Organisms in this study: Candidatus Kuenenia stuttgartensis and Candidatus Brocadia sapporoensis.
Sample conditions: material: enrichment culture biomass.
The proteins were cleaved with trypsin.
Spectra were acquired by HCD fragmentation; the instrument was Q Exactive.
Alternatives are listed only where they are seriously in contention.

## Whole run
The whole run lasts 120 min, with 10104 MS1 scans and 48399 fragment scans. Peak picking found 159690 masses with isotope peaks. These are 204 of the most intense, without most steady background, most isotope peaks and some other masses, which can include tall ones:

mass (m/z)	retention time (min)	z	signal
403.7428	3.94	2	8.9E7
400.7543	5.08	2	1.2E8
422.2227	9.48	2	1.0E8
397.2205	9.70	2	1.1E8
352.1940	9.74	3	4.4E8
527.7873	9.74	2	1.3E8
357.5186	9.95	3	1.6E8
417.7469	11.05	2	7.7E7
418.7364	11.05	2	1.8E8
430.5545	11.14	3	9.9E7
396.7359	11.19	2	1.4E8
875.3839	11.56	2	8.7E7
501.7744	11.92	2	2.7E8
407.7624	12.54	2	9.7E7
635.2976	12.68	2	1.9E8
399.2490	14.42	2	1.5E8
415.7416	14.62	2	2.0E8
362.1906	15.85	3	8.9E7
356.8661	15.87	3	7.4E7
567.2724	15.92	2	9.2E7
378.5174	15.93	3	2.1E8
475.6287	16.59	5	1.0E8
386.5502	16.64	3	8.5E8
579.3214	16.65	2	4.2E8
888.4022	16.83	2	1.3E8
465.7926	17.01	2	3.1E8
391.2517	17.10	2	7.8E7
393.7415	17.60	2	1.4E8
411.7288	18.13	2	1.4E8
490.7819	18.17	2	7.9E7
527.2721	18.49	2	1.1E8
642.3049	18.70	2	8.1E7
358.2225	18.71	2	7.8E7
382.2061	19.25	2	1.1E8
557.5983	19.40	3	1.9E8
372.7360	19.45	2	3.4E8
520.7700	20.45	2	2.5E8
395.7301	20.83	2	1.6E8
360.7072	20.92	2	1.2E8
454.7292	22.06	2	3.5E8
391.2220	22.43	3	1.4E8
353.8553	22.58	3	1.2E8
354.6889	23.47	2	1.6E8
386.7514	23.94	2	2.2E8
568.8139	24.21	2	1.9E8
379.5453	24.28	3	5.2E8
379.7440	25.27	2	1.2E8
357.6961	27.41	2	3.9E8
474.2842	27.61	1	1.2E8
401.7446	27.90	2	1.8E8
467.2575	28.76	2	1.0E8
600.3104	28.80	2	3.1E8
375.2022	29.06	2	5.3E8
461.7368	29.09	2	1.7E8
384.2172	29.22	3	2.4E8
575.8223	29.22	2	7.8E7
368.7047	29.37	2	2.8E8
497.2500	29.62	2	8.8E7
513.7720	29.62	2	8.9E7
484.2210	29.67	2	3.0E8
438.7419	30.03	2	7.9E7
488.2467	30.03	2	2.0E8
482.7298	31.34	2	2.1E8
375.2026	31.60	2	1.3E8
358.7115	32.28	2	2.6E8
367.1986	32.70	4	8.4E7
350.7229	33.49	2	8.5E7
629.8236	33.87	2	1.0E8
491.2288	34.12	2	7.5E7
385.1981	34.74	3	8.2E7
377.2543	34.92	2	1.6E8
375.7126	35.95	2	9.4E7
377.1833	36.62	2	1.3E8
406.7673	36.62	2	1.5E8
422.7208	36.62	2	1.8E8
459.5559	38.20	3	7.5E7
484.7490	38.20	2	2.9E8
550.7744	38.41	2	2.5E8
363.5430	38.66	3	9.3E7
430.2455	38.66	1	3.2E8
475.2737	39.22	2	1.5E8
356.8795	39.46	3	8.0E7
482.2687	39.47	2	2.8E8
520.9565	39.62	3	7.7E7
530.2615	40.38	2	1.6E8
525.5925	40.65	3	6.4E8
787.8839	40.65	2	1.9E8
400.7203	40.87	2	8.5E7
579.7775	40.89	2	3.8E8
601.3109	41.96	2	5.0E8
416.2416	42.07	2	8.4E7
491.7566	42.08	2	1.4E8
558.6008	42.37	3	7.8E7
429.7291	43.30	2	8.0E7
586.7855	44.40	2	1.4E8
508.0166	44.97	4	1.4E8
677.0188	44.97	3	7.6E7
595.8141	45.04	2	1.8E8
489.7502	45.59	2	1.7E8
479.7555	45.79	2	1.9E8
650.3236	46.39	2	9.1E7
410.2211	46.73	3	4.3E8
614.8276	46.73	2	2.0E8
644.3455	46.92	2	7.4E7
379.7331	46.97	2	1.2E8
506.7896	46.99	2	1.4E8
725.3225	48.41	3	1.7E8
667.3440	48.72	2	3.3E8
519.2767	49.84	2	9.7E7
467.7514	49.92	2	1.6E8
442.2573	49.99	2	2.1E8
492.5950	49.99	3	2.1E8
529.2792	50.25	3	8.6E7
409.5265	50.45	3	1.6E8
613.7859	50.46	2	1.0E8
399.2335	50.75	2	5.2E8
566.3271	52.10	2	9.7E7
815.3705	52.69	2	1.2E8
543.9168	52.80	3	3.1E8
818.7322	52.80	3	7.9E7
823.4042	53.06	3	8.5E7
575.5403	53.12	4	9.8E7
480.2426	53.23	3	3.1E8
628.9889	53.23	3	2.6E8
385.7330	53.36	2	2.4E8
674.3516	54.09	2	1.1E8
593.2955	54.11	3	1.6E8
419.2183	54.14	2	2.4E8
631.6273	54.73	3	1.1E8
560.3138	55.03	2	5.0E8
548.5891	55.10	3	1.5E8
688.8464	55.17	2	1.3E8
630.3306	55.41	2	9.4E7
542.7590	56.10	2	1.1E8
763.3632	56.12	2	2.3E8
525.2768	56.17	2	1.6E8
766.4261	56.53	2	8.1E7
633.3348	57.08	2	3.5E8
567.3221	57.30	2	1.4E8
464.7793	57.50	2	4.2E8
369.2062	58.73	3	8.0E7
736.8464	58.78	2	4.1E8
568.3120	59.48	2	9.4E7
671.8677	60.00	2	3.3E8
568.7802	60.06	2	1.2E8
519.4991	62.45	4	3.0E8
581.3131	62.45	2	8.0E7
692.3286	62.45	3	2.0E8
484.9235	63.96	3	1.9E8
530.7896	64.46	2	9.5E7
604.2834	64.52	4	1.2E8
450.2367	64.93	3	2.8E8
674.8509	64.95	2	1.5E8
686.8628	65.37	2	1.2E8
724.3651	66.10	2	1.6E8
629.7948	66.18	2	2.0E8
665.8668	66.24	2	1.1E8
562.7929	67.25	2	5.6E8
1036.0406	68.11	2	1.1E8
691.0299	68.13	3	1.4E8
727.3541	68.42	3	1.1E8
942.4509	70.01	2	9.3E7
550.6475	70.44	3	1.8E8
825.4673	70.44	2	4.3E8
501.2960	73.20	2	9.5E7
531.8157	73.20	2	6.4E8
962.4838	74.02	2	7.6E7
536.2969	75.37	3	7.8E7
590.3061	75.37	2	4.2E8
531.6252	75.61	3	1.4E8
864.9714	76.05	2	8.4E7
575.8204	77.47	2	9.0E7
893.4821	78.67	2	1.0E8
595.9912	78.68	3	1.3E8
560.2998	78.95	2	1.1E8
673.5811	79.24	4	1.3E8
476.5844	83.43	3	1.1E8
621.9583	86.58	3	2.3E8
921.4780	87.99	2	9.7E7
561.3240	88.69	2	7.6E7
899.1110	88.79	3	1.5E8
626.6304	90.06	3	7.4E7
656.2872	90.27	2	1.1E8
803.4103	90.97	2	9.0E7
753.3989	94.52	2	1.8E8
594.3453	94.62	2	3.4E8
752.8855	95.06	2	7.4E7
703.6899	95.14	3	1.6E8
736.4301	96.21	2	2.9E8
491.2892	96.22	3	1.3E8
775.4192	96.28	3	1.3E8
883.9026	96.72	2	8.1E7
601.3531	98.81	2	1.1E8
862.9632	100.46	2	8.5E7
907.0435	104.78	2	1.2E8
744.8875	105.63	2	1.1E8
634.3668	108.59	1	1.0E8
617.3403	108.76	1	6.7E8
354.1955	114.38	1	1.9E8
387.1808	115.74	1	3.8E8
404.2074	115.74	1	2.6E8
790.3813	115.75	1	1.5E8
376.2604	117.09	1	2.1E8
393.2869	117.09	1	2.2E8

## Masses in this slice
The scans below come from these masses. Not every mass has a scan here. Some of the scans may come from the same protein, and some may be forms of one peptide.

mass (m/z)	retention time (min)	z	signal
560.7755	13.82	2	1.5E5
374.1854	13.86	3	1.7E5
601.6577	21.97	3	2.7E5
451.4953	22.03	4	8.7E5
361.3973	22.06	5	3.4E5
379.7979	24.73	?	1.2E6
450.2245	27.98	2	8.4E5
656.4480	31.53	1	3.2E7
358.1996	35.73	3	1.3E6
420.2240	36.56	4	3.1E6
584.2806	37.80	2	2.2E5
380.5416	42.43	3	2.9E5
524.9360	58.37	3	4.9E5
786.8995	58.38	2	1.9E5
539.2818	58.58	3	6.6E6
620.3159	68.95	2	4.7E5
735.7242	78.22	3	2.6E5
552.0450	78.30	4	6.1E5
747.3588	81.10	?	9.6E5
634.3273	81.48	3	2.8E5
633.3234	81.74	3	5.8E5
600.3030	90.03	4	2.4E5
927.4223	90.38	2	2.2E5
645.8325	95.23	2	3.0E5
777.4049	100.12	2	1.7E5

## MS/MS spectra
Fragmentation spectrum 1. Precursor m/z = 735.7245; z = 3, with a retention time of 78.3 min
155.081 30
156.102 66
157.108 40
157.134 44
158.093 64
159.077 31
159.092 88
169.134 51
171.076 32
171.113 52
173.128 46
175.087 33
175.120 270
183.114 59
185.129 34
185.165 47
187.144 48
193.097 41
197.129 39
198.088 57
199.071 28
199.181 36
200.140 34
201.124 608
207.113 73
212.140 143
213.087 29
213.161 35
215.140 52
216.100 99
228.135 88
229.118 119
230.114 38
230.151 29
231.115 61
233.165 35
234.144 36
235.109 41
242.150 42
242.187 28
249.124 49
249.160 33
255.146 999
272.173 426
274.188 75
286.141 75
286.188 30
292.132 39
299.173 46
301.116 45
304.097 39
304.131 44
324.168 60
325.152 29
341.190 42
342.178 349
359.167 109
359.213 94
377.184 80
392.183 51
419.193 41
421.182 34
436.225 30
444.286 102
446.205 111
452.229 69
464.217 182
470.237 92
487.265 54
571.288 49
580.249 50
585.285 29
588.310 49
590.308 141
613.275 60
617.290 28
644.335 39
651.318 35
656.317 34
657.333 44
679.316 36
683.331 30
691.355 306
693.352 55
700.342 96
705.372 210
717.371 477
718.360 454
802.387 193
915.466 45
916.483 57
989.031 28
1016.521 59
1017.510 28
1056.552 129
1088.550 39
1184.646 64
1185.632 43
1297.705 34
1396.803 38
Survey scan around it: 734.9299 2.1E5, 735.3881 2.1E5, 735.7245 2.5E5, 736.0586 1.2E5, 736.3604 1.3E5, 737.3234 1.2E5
Interpreted peaks: 234.14 -> y2+ | 444.29 -> y4+ | 1056.55 -> y9+ | 1184.65 -> y10+ | 1297.71 -> y11+ | 1396.80 -> y12+ | 229.12 -> b2+ | 286.14 -> b3+ | 201.12 -> a2+
Candidate: DIGMDYLVIKPYSQHPLSK picked at isotope +1 (confidence 55%)

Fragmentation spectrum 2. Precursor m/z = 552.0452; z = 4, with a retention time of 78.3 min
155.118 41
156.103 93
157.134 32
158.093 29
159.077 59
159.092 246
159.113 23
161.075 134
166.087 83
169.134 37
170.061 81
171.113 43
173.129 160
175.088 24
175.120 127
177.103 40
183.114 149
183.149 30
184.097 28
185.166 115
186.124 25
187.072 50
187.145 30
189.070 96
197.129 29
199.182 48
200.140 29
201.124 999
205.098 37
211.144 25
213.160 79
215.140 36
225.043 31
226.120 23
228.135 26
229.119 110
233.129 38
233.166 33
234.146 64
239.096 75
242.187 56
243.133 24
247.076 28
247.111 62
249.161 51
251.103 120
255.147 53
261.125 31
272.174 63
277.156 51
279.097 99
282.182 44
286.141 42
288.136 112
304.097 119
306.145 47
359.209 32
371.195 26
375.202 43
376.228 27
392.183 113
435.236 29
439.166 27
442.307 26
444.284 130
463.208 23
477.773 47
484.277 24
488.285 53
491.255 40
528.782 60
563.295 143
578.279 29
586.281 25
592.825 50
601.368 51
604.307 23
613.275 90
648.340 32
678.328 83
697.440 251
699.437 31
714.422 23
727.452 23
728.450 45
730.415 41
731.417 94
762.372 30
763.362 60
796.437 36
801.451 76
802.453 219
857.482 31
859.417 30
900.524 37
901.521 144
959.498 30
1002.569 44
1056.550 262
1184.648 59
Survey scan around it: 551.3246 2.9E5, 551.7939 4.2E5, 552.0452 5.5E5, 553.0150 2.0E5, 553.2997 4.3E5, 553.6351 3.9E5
Interpreted peaks: 234.15 -> y2+ | 444.28 -> y4+ | 796.44 -> y7+ | 959.50 -> y8+ | 1056.55 -> y9+ | 528.78 -> y9++ | 1184.65 -> y10+ | 592.83 -> y10++ | 229.12 -> b2+ | 286.14 -> b3+ | 201.12 -> a2+ | 304.10 -> internal GMD | 392.18 -> internal DYL | 435.24 -> internal HPLS | 491.26 -> internal DYLV | 613.28 -> internal PYSQH
Candidate: DIGMDYLVIKPYSQHPLSK picked at isotope +1 (confidence 90%)

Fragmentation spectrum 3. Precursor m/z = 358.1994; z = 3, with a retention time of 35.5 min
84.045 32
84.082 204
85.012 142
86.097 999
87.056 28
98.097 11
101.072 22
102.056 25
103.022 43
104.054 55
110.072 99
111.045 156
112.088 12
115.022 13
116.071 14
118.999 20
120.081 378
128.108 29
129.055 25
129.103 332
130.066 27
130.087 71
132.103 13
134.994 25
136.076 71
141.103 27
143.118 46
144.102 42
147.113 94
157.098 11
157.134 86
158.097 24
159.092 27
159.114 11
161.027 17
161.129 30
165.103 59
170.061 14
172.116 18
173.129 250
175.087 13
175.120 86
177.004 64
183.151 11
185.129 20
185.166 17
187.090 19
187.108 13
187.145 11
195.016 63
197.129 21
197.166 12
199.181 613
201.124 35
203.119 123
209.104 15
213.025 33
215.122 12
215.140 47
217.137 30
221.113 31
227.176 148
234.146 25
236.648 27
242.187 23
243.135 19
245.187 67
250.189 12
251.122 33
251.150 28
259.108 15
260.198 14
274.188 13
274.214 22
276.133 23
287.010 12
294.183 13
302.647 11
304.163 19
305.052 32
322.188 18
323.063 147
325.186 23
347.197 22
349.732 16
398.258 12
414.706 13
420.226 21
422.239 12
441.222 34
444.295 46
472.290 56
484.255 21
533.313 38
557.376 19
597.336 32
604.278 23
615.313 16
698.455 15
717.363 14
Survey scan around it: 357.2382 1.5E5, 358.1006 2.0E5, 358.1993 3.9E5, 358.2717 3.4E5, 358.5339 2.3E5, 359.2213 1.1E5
Interpreted peaks: 175.12 -> y1+ | 304.16 -> y2+ | 441.22 -> y3+ | 221.11 -> y3++ | 302.65 -> y4++ | 227.18 -> b2+ | 414.71 -> y6-H2O++ | 199.18 -> a2+ | 84.05 -> immonium E-H2O | 86.10 -> immonium L/I | 102.06 -> immonium E | 110.07 -> immonium H | 112.09 -> immonium R-NH3 | 136.08 -> immonium Y
Candidate: LIELYHER (confidence 99%)

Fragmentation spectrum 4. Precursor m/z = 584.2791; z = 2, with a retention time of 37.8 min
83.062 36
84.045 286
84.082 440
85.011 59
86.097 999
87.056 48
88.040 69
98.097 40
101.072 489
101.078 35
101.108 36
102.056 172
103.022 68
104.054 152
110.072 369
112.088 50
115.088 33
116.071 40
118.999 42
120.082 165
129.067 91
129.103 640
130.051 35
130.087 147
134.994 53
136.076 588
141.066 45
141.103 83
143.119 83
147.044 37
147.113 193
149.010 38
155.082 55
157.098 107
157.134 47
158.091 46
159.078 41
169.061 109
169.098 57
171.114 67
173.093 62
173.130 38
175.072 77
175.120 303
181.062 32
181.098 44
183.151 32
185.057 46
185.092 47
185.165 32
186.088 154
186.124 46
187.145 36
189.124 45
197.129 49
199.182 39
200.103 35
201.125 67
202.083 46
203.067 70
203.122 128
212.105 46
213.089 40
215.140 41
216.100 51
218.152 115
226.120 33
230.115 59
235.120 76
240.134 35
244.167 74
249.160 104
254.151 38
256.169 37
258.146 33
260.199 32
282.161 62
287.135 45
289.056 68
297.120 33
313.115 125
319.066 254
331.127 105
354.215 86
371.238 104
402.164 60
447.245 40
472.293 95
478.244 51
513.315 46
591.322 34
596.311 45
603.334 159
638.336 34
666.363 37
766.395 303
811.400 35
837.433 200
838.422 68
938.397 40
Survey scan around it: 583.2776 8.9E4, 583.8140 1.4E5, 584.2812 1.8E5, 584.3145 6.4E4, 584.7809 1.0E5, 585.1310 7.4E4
Interpreted peaks: 175.12 -> y1+ | 371.24 -> y3+ | 472.29 -> y4+ | 603.33 -> y5+ | 766.40 -> y6+ | 837.43 -> y7+ | 203.07 -> b2+ | 331.13 -> b3+ | 402.16 -> b4+ | 158.09 -> y1-NH3+ | 354.22 -> y3-NH3+ | 185.06 -> b2-H2O+ | 313.12 -> b3-H2O+ | 88.04 -> a1+ | 175.07 -> a2+ | 287.14 -> internal SQA | 84.05 -> immonium Q-NH3 | 101.07 -> immonium Q | 104.05 -> immonium M | 112.09 -> immonium R-NH3 | 136.08 -> immonium Y
Candidate: DSQAYMTPVR (confidence 99%)

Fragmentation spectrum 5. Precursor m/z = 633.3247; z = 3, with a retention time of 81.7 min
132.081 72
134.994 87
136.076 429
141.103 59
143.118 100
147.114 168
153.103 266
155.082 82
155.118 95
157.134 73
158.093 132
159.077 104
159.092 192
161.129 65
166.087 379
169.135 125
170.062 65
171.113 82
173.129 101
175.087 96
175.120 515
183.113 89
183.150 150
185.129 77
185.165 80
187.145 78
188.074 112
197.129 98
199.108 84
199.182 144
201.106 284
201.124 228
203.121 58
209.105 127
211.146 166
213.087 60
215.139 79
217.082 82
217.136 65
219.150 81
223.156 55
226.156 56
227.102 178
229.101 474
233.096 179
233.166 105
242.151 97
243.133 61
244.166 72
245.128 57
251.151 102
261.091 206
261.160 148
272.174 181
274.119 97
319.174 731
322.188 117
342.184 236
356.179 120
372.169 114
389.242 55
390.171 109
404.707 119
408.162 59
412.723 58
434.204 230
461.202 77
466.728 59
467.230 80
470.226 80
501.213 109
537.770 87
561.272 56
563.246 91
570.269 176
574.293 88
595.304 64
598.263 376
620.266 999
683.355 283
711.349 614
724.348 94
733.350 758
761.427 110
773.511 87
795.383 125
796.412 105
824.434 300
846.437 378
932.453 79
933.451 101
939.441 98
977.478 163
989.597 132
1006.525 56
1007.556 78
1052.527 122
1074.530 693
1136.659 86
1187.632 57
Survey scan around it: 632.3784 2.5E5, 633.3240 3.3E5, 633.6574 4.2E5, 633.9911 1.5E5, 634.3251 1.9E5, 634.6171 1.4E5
Interpreted peaks: 175.12 -> y1+ | 319.17 -> y3+ | 434.20 -> y4+ | 563.25 -> y5+ | 620.27 -> y6+ | 733.35 -> y7+ | 846.44 -> y8+ | 977.48 -> y9+ | 1074.53 -> y10+ | 537.77 -> y10++ | 211.15 -> b2+ | 574.29 -> b5+ | 711.35 -> b6+ | 356.18 -> b6++ | 824.43 -> b7+ | 412.72 -> b7++ | 1052.53 -> b9+ | 158.09 -> y1-NH3+ | 245.13 -> y2-NH3+ | 183.15 -> a2+ | 683.36 -> a6+ | 143.12 -> internal LG-CO | 171.11 -> internal LG | 199.11 -> internal PE-CO | 201.11 -> internal PM-CO | 209.11 -> internal AH | 223.16 -> internal HI-CO | 227.10 -> internal PE | 229.10 -> internal PM | 251.15 -> internal HI | 322.19 -> internal AHI | 342.18 -> internal IPM | 372.17 -> internal YAH | 390.17 -> internal PEY | 461.20 -> internal PEYA | 501.21 -> internal EYAH | 598.26 -> internal PEYAH | 136.08 -> immonium Y
Candidate: LPEYAHIPMILGEDGSR (confidence 99%)

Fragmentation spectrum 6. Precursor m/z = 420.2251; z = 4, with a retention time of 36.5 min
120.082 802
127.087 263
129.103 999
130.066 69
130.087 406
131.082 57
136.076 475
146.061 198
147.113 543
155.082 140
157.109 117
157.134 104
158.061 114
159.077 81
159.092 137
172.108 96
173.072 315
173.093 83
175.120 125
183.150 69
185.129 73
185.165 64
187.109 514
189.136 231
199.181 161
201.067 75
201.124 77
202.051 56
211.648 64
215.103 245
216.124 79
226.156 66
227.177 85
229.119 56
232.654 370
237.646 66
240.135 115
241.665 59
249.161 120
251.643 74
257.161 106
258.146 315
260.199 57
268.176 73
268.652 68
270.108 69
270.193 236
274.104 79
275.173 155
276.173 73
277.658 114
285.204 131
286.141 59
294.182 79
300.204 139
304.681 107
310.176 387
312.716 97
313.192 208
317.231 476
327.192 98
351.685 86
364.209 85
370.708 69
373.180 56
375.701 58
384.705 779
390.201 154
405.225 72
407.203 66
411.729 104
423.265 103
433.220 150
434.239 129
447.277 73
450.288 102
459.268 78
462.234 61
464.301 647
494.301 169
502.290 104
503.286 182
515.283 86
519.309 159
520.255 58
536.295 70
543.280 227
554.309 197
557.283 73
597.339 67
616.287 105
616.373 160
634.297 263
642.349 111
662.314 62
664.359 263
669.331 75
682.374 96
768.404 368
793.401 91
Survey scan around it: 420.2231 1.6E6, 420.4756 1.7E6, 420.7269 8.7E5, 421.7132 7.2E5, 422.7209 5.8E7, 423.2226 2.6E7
Interpreted peaks: no ion series assigned
Candidate: unknown

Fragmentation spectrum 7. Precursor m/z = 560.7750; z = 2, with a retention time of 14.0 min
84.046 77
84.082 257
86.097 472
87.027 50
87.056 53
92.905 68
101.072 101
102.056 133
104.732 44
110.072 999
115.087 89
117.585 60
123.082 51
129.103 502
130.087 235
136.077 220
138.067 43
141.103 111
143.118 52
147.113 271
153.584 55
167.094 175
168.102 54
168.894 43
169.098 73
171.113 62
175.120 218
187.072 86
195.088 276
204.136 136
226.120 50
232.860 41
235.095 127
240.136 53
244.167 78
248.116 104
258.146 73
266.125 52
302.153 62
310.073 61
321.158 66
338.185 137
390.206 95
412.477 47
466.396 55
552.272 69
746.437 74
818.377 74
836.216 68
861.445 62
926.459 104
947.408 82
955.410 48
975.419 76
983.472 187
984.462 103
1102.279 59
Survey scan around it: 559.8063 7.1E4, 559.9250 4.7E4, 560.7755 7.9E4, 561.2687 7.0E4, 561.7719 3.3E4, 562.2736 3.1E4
Interpreted peaks: 175.12 -> y1+ | 338.19 -> y2+ | 926.46 -> y8+ | 983.47 -> y9+ | 195.09 -> b2+ | 266.13 -> b3+ | 321.16 -> y2-NH3+ | 248.12 -> b3-H2O+ | 167.09 -> a2+ | 84.05 -> immonium E-H2O | 102.06 -> immonium E | 110.07 -> immonium H | 136.08 -> immonium Y
Candidate: HGATSVTEYR (confidence 99%)

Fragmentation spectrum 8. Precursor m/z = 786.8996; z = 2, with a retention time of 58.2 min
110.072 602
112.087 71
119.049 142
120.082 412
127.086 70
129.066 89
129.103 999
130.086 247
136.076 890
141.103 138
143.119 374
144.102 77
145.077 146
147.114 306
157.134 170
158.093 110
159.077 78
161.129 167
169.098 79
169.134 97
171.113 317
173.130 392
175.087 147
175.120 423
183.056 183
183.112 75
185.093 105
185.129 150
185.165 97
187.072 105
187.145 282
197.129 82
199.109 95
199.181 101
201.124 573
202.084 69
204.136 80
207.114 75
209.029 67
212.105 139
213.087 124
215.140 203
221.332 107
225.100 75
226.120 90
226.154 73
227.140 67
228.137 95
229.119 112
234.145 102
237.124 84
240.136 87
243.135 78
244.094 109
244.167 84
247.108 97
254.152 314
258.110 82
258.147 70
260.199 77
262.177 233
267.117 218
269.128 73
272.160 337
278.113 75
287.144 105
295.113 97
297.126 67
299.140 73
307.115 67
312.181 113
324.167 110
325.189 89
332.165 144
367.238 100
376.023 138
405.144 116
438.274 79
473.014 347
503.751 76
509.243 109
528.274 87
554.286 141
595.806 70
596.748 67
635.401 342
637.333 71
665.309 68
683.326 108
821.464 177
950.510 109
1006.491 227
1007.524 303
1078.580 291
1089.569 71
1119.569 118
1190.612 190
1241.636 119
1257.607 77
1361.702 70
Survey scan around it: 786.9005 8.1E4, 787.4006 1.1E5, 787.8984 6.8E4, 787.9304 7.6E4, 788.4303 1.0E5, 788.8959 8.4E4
Interpreted peaks: 175.12 -> y1+ | 312.18 -> y2+ | 635.40 -> y5+ | 821.46 -> y7+ | 950.51 -> y8+ | 1007.52 -> y9+ | 1078.58 -> y10+ | 1241.64 -> y11+ | 201.12 -> b2+ | 332.17 -> b3+ | 158.09 -> y1-NH3+ | 183.11 -> b2-H2O+ | 173.13 -> a2+ | 244.09 -> internal GEG | 258.11 -> internal AGE | 110.07 -> immonium H | 112.09 -> immonium R-NH3 | 136.08 -> immonium Y
Candidate: SIMYAGEGEPLLHR (confidence 99%)

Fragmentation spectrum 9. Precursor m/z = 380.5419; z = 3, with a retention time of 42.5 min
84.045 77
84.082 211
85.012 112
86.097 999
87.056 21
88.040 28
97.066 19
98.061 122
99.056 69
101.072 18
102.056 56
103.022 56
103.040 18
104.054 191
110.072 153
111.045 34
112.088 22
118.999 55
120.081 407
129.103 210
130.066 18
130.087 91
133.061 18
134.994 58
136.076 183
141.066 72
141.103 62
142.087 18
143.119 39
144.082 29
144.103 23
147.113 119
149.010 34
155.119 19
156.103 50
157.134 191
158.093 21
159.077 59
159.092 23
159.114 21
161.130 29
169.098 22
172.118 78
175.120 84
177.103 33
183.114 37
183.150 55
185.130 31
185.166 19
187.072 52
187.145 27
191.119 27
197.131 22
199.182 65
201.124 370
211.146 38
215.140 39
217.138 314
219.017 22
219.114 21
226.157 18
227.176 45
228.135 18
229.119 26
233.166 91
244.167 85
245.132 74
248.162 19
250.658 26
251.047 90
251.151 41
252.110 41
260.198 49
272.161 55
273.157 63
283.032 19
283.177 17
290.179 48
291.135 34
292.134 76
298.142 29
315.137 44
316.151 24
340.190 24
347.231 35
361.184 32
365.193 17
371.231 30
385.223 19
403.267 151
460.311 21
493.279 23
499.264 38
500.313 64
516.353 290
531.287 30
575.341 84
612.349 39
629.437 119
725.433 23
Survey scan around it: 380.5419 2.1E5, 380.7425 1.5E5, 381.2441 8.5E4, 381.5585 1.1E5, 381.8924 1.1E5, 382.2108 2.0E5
Interpreted peaks: 147.11 -> y1+ | 248.16 -> y2+ | 385.22 -> y3+ | 499.26 -> y4+ | 612.35 -> y5+ | 725.43 -> y6+ | 229.12 -> b2+ | 129.10 -> y1-H2O+ | 130.09 -> y1-NH3+ | 88.04 -> a1+ | 201.12 -> a2+ | 365.19 -> internal INH | 84.05 -> immonium E-H2O | 84.08 -> immonium K-NH3 | 86.10 -> immonium L/I | 87.06 -> immonium N | 102.06 -> immonium E | 110.07 -> immonium H
Candidate: DIGEIINHTK (confidence 85%)

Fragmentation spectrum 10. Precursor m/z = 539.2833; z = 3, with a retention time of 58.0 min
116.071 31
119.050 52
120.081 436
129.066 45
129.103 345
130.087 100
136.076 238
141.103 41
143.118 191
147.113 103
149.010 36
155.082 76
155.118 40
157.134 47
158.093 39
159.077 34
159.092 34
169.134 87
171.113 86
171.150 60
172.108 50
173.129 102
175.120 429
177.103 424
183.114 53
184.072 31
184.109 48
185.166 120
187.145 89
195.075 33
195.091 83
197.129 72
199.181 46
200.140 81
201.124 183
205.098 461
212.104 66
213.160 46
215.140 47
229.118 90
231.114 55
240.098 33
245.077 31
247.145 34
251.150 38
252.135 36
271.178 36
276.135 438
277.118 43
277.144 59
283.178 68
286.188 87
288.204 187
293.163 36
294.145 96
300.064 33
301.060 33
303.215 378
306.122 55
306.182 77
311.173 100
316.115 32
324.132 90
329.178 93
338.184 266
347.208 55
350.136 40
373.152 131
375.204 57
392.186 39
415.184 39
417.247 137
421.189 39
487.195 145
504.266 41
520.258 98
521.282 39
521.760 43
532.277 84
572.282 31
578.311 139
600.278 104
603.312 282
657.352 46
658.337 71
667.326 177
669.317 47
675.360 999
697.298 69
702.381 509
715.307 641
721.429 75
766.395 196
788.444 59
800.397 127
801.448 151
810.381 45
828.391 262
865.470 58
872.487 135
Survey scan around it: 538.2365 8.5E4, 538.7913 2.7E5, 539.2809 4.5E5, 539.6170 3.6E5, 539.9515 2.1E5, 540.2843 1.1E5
Interpreted peaks: no ion series assigned
Candidate: unidentified

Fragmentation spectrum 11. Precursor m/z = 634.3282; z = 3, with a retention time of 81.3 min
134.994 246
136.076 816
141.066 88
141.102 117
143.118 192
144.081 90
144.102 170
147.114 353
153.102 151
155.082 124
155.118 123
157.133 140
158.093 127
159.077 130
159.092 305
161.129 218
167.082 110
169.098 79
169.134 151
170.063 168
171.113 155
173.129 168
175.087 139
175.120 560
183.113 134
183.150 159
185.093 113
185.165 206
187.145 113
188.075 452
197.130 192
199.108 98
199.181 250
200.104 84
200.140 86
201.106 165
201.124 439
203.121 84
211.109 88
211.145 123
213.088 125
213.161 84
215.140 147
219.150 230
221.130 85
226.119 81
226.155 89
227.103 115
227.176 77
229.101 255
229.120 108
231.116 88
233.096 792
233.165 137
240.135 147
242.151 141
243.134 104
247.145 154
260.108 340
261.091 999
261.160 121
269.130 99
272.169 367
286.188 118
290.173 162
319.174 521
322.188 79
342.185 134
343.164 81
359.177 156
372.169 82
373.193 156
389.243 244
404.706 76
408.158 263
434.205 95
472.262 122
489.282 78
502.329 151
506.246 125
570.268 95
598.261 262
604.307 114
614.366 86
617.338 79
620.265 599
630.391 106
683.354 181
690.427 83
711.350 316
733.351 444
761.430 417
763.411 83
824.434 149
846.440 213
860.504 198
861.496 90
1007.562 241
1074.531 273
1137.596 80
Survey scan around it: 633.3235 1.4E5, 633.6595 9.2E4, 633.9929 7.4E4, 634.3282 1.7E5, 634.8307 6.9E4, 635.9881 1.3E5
Interpreted peaks: 175.12 -> y1+ | 319.17 -> y3+ | 434.21 -> y4+ | 620.27 -> y6+ | 733.35 -> y7+ | 846.44 -> y8+ | 1074.53 -> y10+ | 211.15 -> b2+ | 711.35 -> b6+ | 824.43 -> b7+ | 158.09 -> y1-NH3+ | 183.15 -> a2+ | 683.35 -> a6+ | 322.19 -> internal AHI | 342.19 -> internal IPM | 372.17 -> internal YAH | 598.26 -> internal PEYAH | 136.08 -> immonium Y
Candidate: LPEYAHIPMILGEDGSR picked at isotope +3 (confidence 99%)

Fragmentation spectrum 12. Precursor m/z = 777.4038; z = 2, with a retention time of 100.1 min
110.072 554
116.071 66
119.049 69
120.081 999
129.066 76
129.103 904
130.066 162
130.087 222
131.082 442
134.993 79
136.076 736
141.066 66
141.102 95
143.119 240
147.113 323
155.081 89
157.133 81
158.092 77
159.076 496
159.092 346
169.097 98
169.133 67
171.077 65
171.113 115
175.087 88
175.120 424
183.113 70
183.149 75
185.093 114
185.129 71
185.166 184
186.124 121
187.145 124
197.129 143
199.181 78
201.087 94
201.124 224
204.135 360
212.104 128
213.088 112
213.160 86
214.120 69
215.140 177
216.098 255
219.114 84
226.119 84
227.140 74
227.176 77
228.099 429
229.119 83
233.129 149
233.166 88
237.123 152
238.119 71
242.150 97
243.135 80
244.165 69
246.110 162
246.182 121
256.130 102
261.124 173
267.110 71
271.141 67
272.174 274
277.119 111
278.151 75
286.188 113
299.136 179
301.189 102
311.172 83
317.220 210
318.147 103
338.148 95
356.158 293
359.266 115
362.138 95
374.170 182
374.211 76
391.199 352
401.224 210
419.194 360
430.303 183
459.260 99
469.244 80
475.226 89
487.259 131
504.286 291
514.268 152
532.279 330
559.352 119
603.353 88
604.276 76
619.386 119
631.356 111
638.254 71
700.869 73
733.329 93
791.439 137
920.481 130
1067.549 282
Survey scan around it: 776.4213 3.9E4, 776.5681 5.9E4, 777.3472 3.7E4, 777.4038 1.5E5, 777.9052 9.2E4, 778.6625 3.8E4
Interpreted peaks: 147.11 -> y1+ | 204.14 -> y2+ | 317.22 -> y3+ | 430.30 -> y4+ | 559.35 -> y5+ | 791.44 -> y7+ | 920.48 -> y8+ | 1067.55 -> y9+ | 159.08 -> b2+ | 246.11 -> b3+ | 374.17 -> b5+ | 487.26 -> b6+ | 129.10 -> y1-H2O+ | 130.09 -> y1-NH3+ | 186.12 -> y2-H2O+ | 141.07 -> b2-H2O+ | 228.10 -> b3-H2O+ | 299.14 -> b4-H2O+ | 356.16 -> b5-H2O+ | 469.24 -> b6-H2O+ | 131.08 -> a2+ | 459.26 -> a6+ | 216.10 -> internal SAG | 242.15 -> internal AGI | 362.14 -> internal ETM | 475.23 -> internal TMEL | 120.08 -> immonium F
Candidate: SASAGIFETMELLGK (confidence 99%)

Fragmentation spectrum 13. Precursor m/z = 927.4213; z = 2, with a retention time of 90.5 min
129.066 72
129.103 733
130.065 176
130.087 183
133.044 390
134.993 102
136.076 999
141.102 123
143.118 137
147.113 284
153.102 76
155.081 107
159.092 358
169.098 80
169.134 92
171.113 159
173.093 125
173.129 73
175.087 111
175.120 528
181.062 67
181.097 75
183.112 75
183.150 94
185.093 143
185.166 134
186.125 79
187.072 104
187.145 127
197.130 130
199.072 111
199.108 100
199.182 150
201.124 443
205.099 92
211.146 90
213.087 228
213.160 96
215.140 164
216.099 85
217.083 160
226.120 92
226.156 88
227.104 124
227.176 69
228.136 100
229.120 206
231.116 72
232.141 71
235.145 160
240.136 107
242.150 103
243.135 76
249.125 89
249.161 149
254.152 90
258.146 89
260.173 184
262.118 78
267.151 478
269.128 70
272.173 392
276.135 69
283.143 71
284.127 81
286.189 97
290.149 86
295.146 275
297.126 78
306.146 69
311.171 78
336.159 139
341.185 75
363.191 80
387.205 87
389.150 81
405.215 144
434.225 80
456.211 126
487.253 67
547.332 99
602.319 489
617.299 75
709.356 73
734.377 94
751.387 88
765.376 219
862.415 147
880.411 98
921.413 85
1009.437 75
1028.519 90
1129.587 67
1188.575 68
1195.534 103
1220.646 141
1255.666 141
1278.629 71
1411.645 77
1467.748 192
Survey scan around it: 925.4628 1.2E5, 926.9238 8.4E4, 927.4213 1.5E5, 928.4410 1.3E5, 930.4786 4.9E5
Interpreted peaks: 147.11 -> y1+ | 363.19 -> y3+ | 434.23 -> y4+ | 602.32 -> y6+ | 880.41 -> y8+ | 1009.44 -> y9+ | 1195.53 -> y11+ | 1411.65 -> y13+ | 295.15 -> b2+ | 129.10 -> y1-H2O+ | 130.09 -> y1-NH3+ | 487.25 -> y5-H2O+ | 267.15 -> a2+ | 240.14 -> internal PAA | 284.13 -> internal DPA | 341.19 -> internal PAAT | 456.21 -> internal PAATD | 136.08 -> immonium Y
Candidate: FFFTDSVEYDPAATDK picked at isotope +1 (confidence 98%)

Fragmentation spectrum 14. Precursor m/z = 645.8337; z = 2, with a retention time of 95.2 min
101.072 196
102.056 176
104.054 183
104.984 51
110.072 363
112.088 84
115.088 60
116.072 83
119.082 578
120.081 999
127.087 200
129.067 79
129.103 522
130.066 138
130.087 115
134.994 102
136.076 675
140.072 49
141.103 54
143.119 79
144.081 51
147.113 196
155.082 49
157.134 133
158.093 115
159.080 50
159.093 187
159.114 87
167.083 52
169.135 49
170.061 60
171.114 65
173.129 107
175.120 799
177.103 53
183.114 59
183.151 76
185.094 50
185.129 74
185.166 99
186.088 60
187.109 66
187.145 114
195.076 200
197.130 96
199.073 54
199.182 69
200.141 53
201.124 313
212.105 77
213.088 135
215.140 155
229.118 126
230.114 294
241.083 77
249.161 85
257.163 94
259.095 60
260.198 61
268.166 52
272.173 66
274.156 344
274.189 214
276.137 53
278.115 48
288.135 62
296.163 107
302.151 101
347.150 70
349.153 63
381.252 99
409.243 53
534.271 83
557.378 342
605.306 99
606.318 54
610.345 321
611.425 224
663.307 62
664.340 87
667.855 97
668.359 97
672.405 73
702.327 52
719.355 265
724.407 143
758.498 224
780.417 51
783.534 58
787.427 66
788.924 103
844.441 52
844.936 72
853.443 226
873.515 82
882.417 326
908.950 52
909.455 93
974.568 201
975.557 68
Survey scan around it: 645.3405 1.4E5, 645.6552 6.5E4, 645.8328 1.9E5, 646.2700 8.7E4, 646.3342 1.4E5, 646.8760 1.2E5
Interpreted peaks: 175.12 -> y1+ | 274.19 -> y2+ | 534.27 -> y4+ | 605.31 -> y5+ | 719.36 -> y6+ | 882.42 -> y7+ | 296.16 -> b3+ | 409.24 -> b4+ | 158.09 -> y1-NH3+ | 257.16 -> y2-NH3+ | 702.33 -> y6-NH3+ | 197.13 -> a2+ | 268.17 -> a3+ | 381.25 -> a4+ | 349.15 -> internal YNA | 101.07 -> immonium Q | 102.06 -> immonium E | 104.05 -> immonium M | 112.09 -> immonium R-NH3 | 136.08 -> immonium Y
Candidate: [Gln->pyro-Glu]-QIALYNAMEVR (confidence 99%)

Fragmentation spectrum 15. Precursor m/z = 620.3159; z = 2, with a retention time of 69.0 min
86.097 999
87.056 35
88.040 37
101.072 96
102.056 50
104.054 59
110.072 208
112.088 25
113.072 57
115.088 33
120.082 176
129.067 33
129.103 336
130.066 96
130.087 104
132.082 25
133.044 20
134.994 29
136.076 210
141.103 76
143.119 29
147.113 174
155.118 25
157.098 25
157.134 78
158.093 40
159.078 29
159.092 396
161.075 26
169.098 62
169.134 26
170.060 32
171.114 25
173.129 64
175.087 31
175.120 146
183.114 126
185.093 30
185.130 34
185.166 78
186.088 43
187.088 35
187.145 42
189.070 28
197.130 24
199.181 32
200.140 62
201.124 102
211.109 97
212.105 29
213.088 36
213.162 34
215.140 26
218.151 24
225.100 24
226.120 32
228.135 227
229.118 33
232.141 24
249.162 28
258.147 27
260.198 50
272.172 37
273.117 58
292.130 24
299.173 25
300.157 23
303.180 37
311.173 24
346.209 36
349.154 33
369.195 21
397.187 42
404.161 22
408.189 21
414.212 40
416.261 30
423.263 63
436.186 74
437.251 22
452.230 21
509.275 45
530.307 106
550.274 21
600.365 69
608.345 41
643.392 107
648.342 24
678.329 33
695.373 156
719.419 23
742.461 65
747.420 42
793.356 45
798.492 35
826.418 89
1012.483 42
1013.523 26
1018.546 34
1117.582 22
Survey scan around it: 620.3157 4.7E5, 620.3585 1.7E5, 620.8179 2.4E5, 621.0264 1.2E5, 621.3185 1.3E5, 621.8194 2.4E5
Interpreted peaks: 147.11 -> y1+ | 260.20 -> y2+ | 423.26 -> y3+ | 608.35 -> y5+ | 695.37 -> y6+ | 826.42 -> y7+ | 228.14 -> b2+ | 414.21 -> b3+ | 129.10 -> y1-H2O+ | 130.09 -> y1-NH3+ | 211.11 -> b2-NH3+ | 397.19 -> b3-NH3+ | 200.14 -> a2+ | 158.09 -> internal GQ-CO | 186.09 -> internal GQ | 292.13 -> internal QY | 349.15 -> internal GQY | 404.16 -> internal MSGQ | 436.19 -> internal SGQY | 86.10 -> immonium L/I | 87.06 -> immonium N | 101.07 -> immonium Q | 104.05 -> immonium M | 136.08 -> immonium Y | 159.09 -> immonium W
Candidate: LNWMSGQYIK (confidence 99%)

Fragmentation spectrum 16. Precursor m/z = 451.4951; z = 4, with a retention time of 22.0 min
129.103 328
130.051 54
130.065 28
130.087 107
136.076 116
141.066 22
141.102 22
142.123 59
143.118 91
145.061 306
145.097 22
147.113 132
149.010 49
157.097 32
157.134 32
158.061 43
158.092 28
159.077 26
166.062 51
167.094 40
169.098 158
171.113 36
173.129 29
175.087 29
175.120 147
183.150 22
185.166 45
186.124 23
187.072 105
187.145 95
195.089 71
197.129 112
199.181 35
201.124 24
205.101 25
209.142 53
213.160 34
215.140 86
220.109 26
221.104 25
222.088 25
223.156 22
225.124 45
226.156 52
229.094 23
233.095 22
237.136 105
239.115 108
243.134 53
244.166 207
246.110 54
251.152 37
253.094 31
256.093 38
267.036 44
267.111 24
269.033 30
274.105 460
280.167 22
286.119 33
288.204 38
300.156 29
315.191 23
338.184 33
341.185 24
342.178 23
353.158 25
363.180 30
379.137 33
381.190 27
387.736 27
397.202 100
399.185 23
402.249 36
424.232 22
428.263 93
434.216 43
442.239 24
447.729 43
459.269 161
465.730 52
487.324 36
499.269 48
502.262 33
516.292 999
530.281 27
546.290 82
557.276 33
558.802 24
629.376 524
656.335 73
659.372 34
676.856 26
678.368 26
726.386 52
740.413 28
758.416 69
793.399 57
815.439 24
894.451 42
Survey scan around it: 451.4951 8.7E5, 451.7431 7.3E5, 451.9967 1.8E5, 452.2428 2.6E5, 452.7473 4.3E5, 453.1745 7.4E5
Interpreted peaks: 147.11 -> y1+ | 244.17 -> y2+ | 546.29 -> y5+ | 659.37 -> y6+ | 676.86 -> y12++ | 726.39 -> y13++ | 530.28 -> y14+++ | 215.14 -> b2+ | 129.10 -> y1-H2O+ | 130.09 -> y1-NH3+ | 226.16 -> y2-H2O+ | 197.13 -> b2-H2O+ | 187.15 -> a2+
Candidate: ITHVIRGDDHISNTPK (confidence 90%)

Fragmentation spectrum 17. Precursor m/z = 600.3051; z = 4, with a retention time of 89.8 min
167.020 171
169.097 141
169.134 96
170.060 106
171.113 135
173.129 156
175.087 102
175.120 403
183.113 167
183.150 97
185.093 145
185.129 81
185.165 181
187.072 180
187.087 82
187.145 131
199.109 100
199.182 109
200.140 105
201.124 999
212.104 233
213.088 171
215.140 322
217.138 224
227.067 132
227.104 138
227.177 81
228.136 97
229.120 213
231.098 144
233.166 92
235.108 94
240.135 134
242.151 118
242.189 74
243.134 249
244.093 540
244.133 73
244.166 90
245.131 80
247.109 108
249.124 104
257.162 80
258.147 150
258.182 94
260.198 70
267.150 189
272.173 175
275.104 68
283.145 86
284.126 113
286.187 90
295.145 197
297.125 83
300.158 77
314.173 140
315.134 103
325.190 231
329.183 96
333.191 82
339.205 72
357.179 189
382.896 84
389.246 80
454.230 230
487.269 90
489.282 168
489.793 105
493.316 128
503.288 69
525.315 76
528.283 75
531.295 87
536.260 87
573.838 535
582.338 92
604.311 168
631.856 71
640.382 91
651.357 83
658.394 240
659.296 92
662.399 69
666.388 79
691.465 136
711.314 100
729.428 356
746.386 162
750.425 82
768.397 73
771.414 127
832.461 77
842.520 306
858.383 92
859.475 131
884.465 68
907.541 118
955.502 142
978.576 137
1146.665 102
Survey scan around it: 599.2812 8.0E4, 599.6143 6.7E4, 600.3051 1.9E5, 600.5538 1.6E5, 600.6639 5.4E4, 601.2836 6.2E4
Interpreted peaks: 175.12 -> y1+ | 691.47 -> y5+ | 907.54 -> y7+ | 978.58 -> y8+ | 489.79 -> y8++ | 525.32 -> y9++ | 1146.67 -> y10+ | 573.84 -> y10++ | 382.90 -> y10+++ | 295.15 -> b2+ | 286.19 -> y2-NH3+ | 200.14 -> y3-NH3++ | 768.40 -> y13-H2O++ | 267.15 -> a2+
Candidate: FFFTDSVEYDPAATDKFLKR picked at isotope +1 (confidence 90%)

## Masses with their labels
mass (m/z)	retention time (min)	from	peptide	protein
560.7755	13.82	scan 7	HGATSVTEYR	gltX
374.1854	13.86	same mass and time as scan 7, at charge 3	HGATSVTEYR	gltX
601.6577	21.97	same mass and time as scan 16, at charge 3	ITHVIRGDDHISNTPK	gltX
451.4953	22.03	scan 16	ITHVIRGDDHISNTPK	gltX
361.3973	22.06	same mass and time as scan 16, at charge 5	ITHVIRGDDHISNTPK	gltX
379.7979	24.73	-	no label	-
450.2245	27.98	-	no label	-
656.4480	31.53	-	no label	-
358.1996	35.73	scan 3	LIELYHER	gltX
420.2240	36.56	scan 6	no label	-
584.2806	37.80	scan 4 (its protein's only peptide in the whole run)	DSQAYMTPVR	Uncharacterized protein (Q1Q0Q1) (rests on one peptide)
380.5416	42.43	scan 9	DIGEIINHTK	moaA
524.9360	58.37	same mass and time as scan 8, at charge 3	SIMYAGEGEPLLHR	moaA
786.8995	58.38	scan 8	SIMYAGEGEPLLHR	moaA
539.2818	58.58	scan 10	no label	-
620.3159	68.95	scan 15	LNWMSGQYIK	gltX
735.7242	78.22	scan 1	DIGMDYLVIKPYSQHPLSK picked at isotope +1 (uncertain)	moaA, if the peptide is right
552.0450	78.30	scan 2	DIGMDYLVIKPYSQHPLSK picked at isotope +1	moaA
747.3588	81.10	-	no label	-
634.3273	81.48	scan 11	LPEYAHIPMILGEDGSR picked at isotope +3	gltX
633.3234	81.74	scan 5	LPEYAHIPMILGEDGSR	gltX
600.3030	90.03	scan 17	FFFTDSVEYDPAATDKFLKR picked at isotope +1	gltX
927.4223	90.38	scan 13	FFFTDSVEYDPAATDK picked at isotope +1	gltX
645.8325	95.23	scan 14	[Gln->pyro-Glu]-QIALYNAMEVR	gltX
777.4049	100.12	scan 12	SASAGIFETMELLGK	gltX

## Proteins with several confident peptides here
- Scans 2, 8 and 9: 3 peptides of Similar to molybdenum cofactor biosynthesis protein A (moaA, Q1PVY6, Kuenenia stuttgartiensis). These scans cover residues 78-101 and 200-218 of its 355 residues. Scan 1 may belong here too.
- Scans 3, 5, 7, 11, 12, 13, 14, 15, 16 and 17: 9 peptides of Glutamate--tRNA ligase (gltX, Q1PYI5, Kuenenia stuttgartiensis). These scans cover residues 179-222, 227-236, 289-298, 331-338, 351-370 and 425-439 of its 462 residues.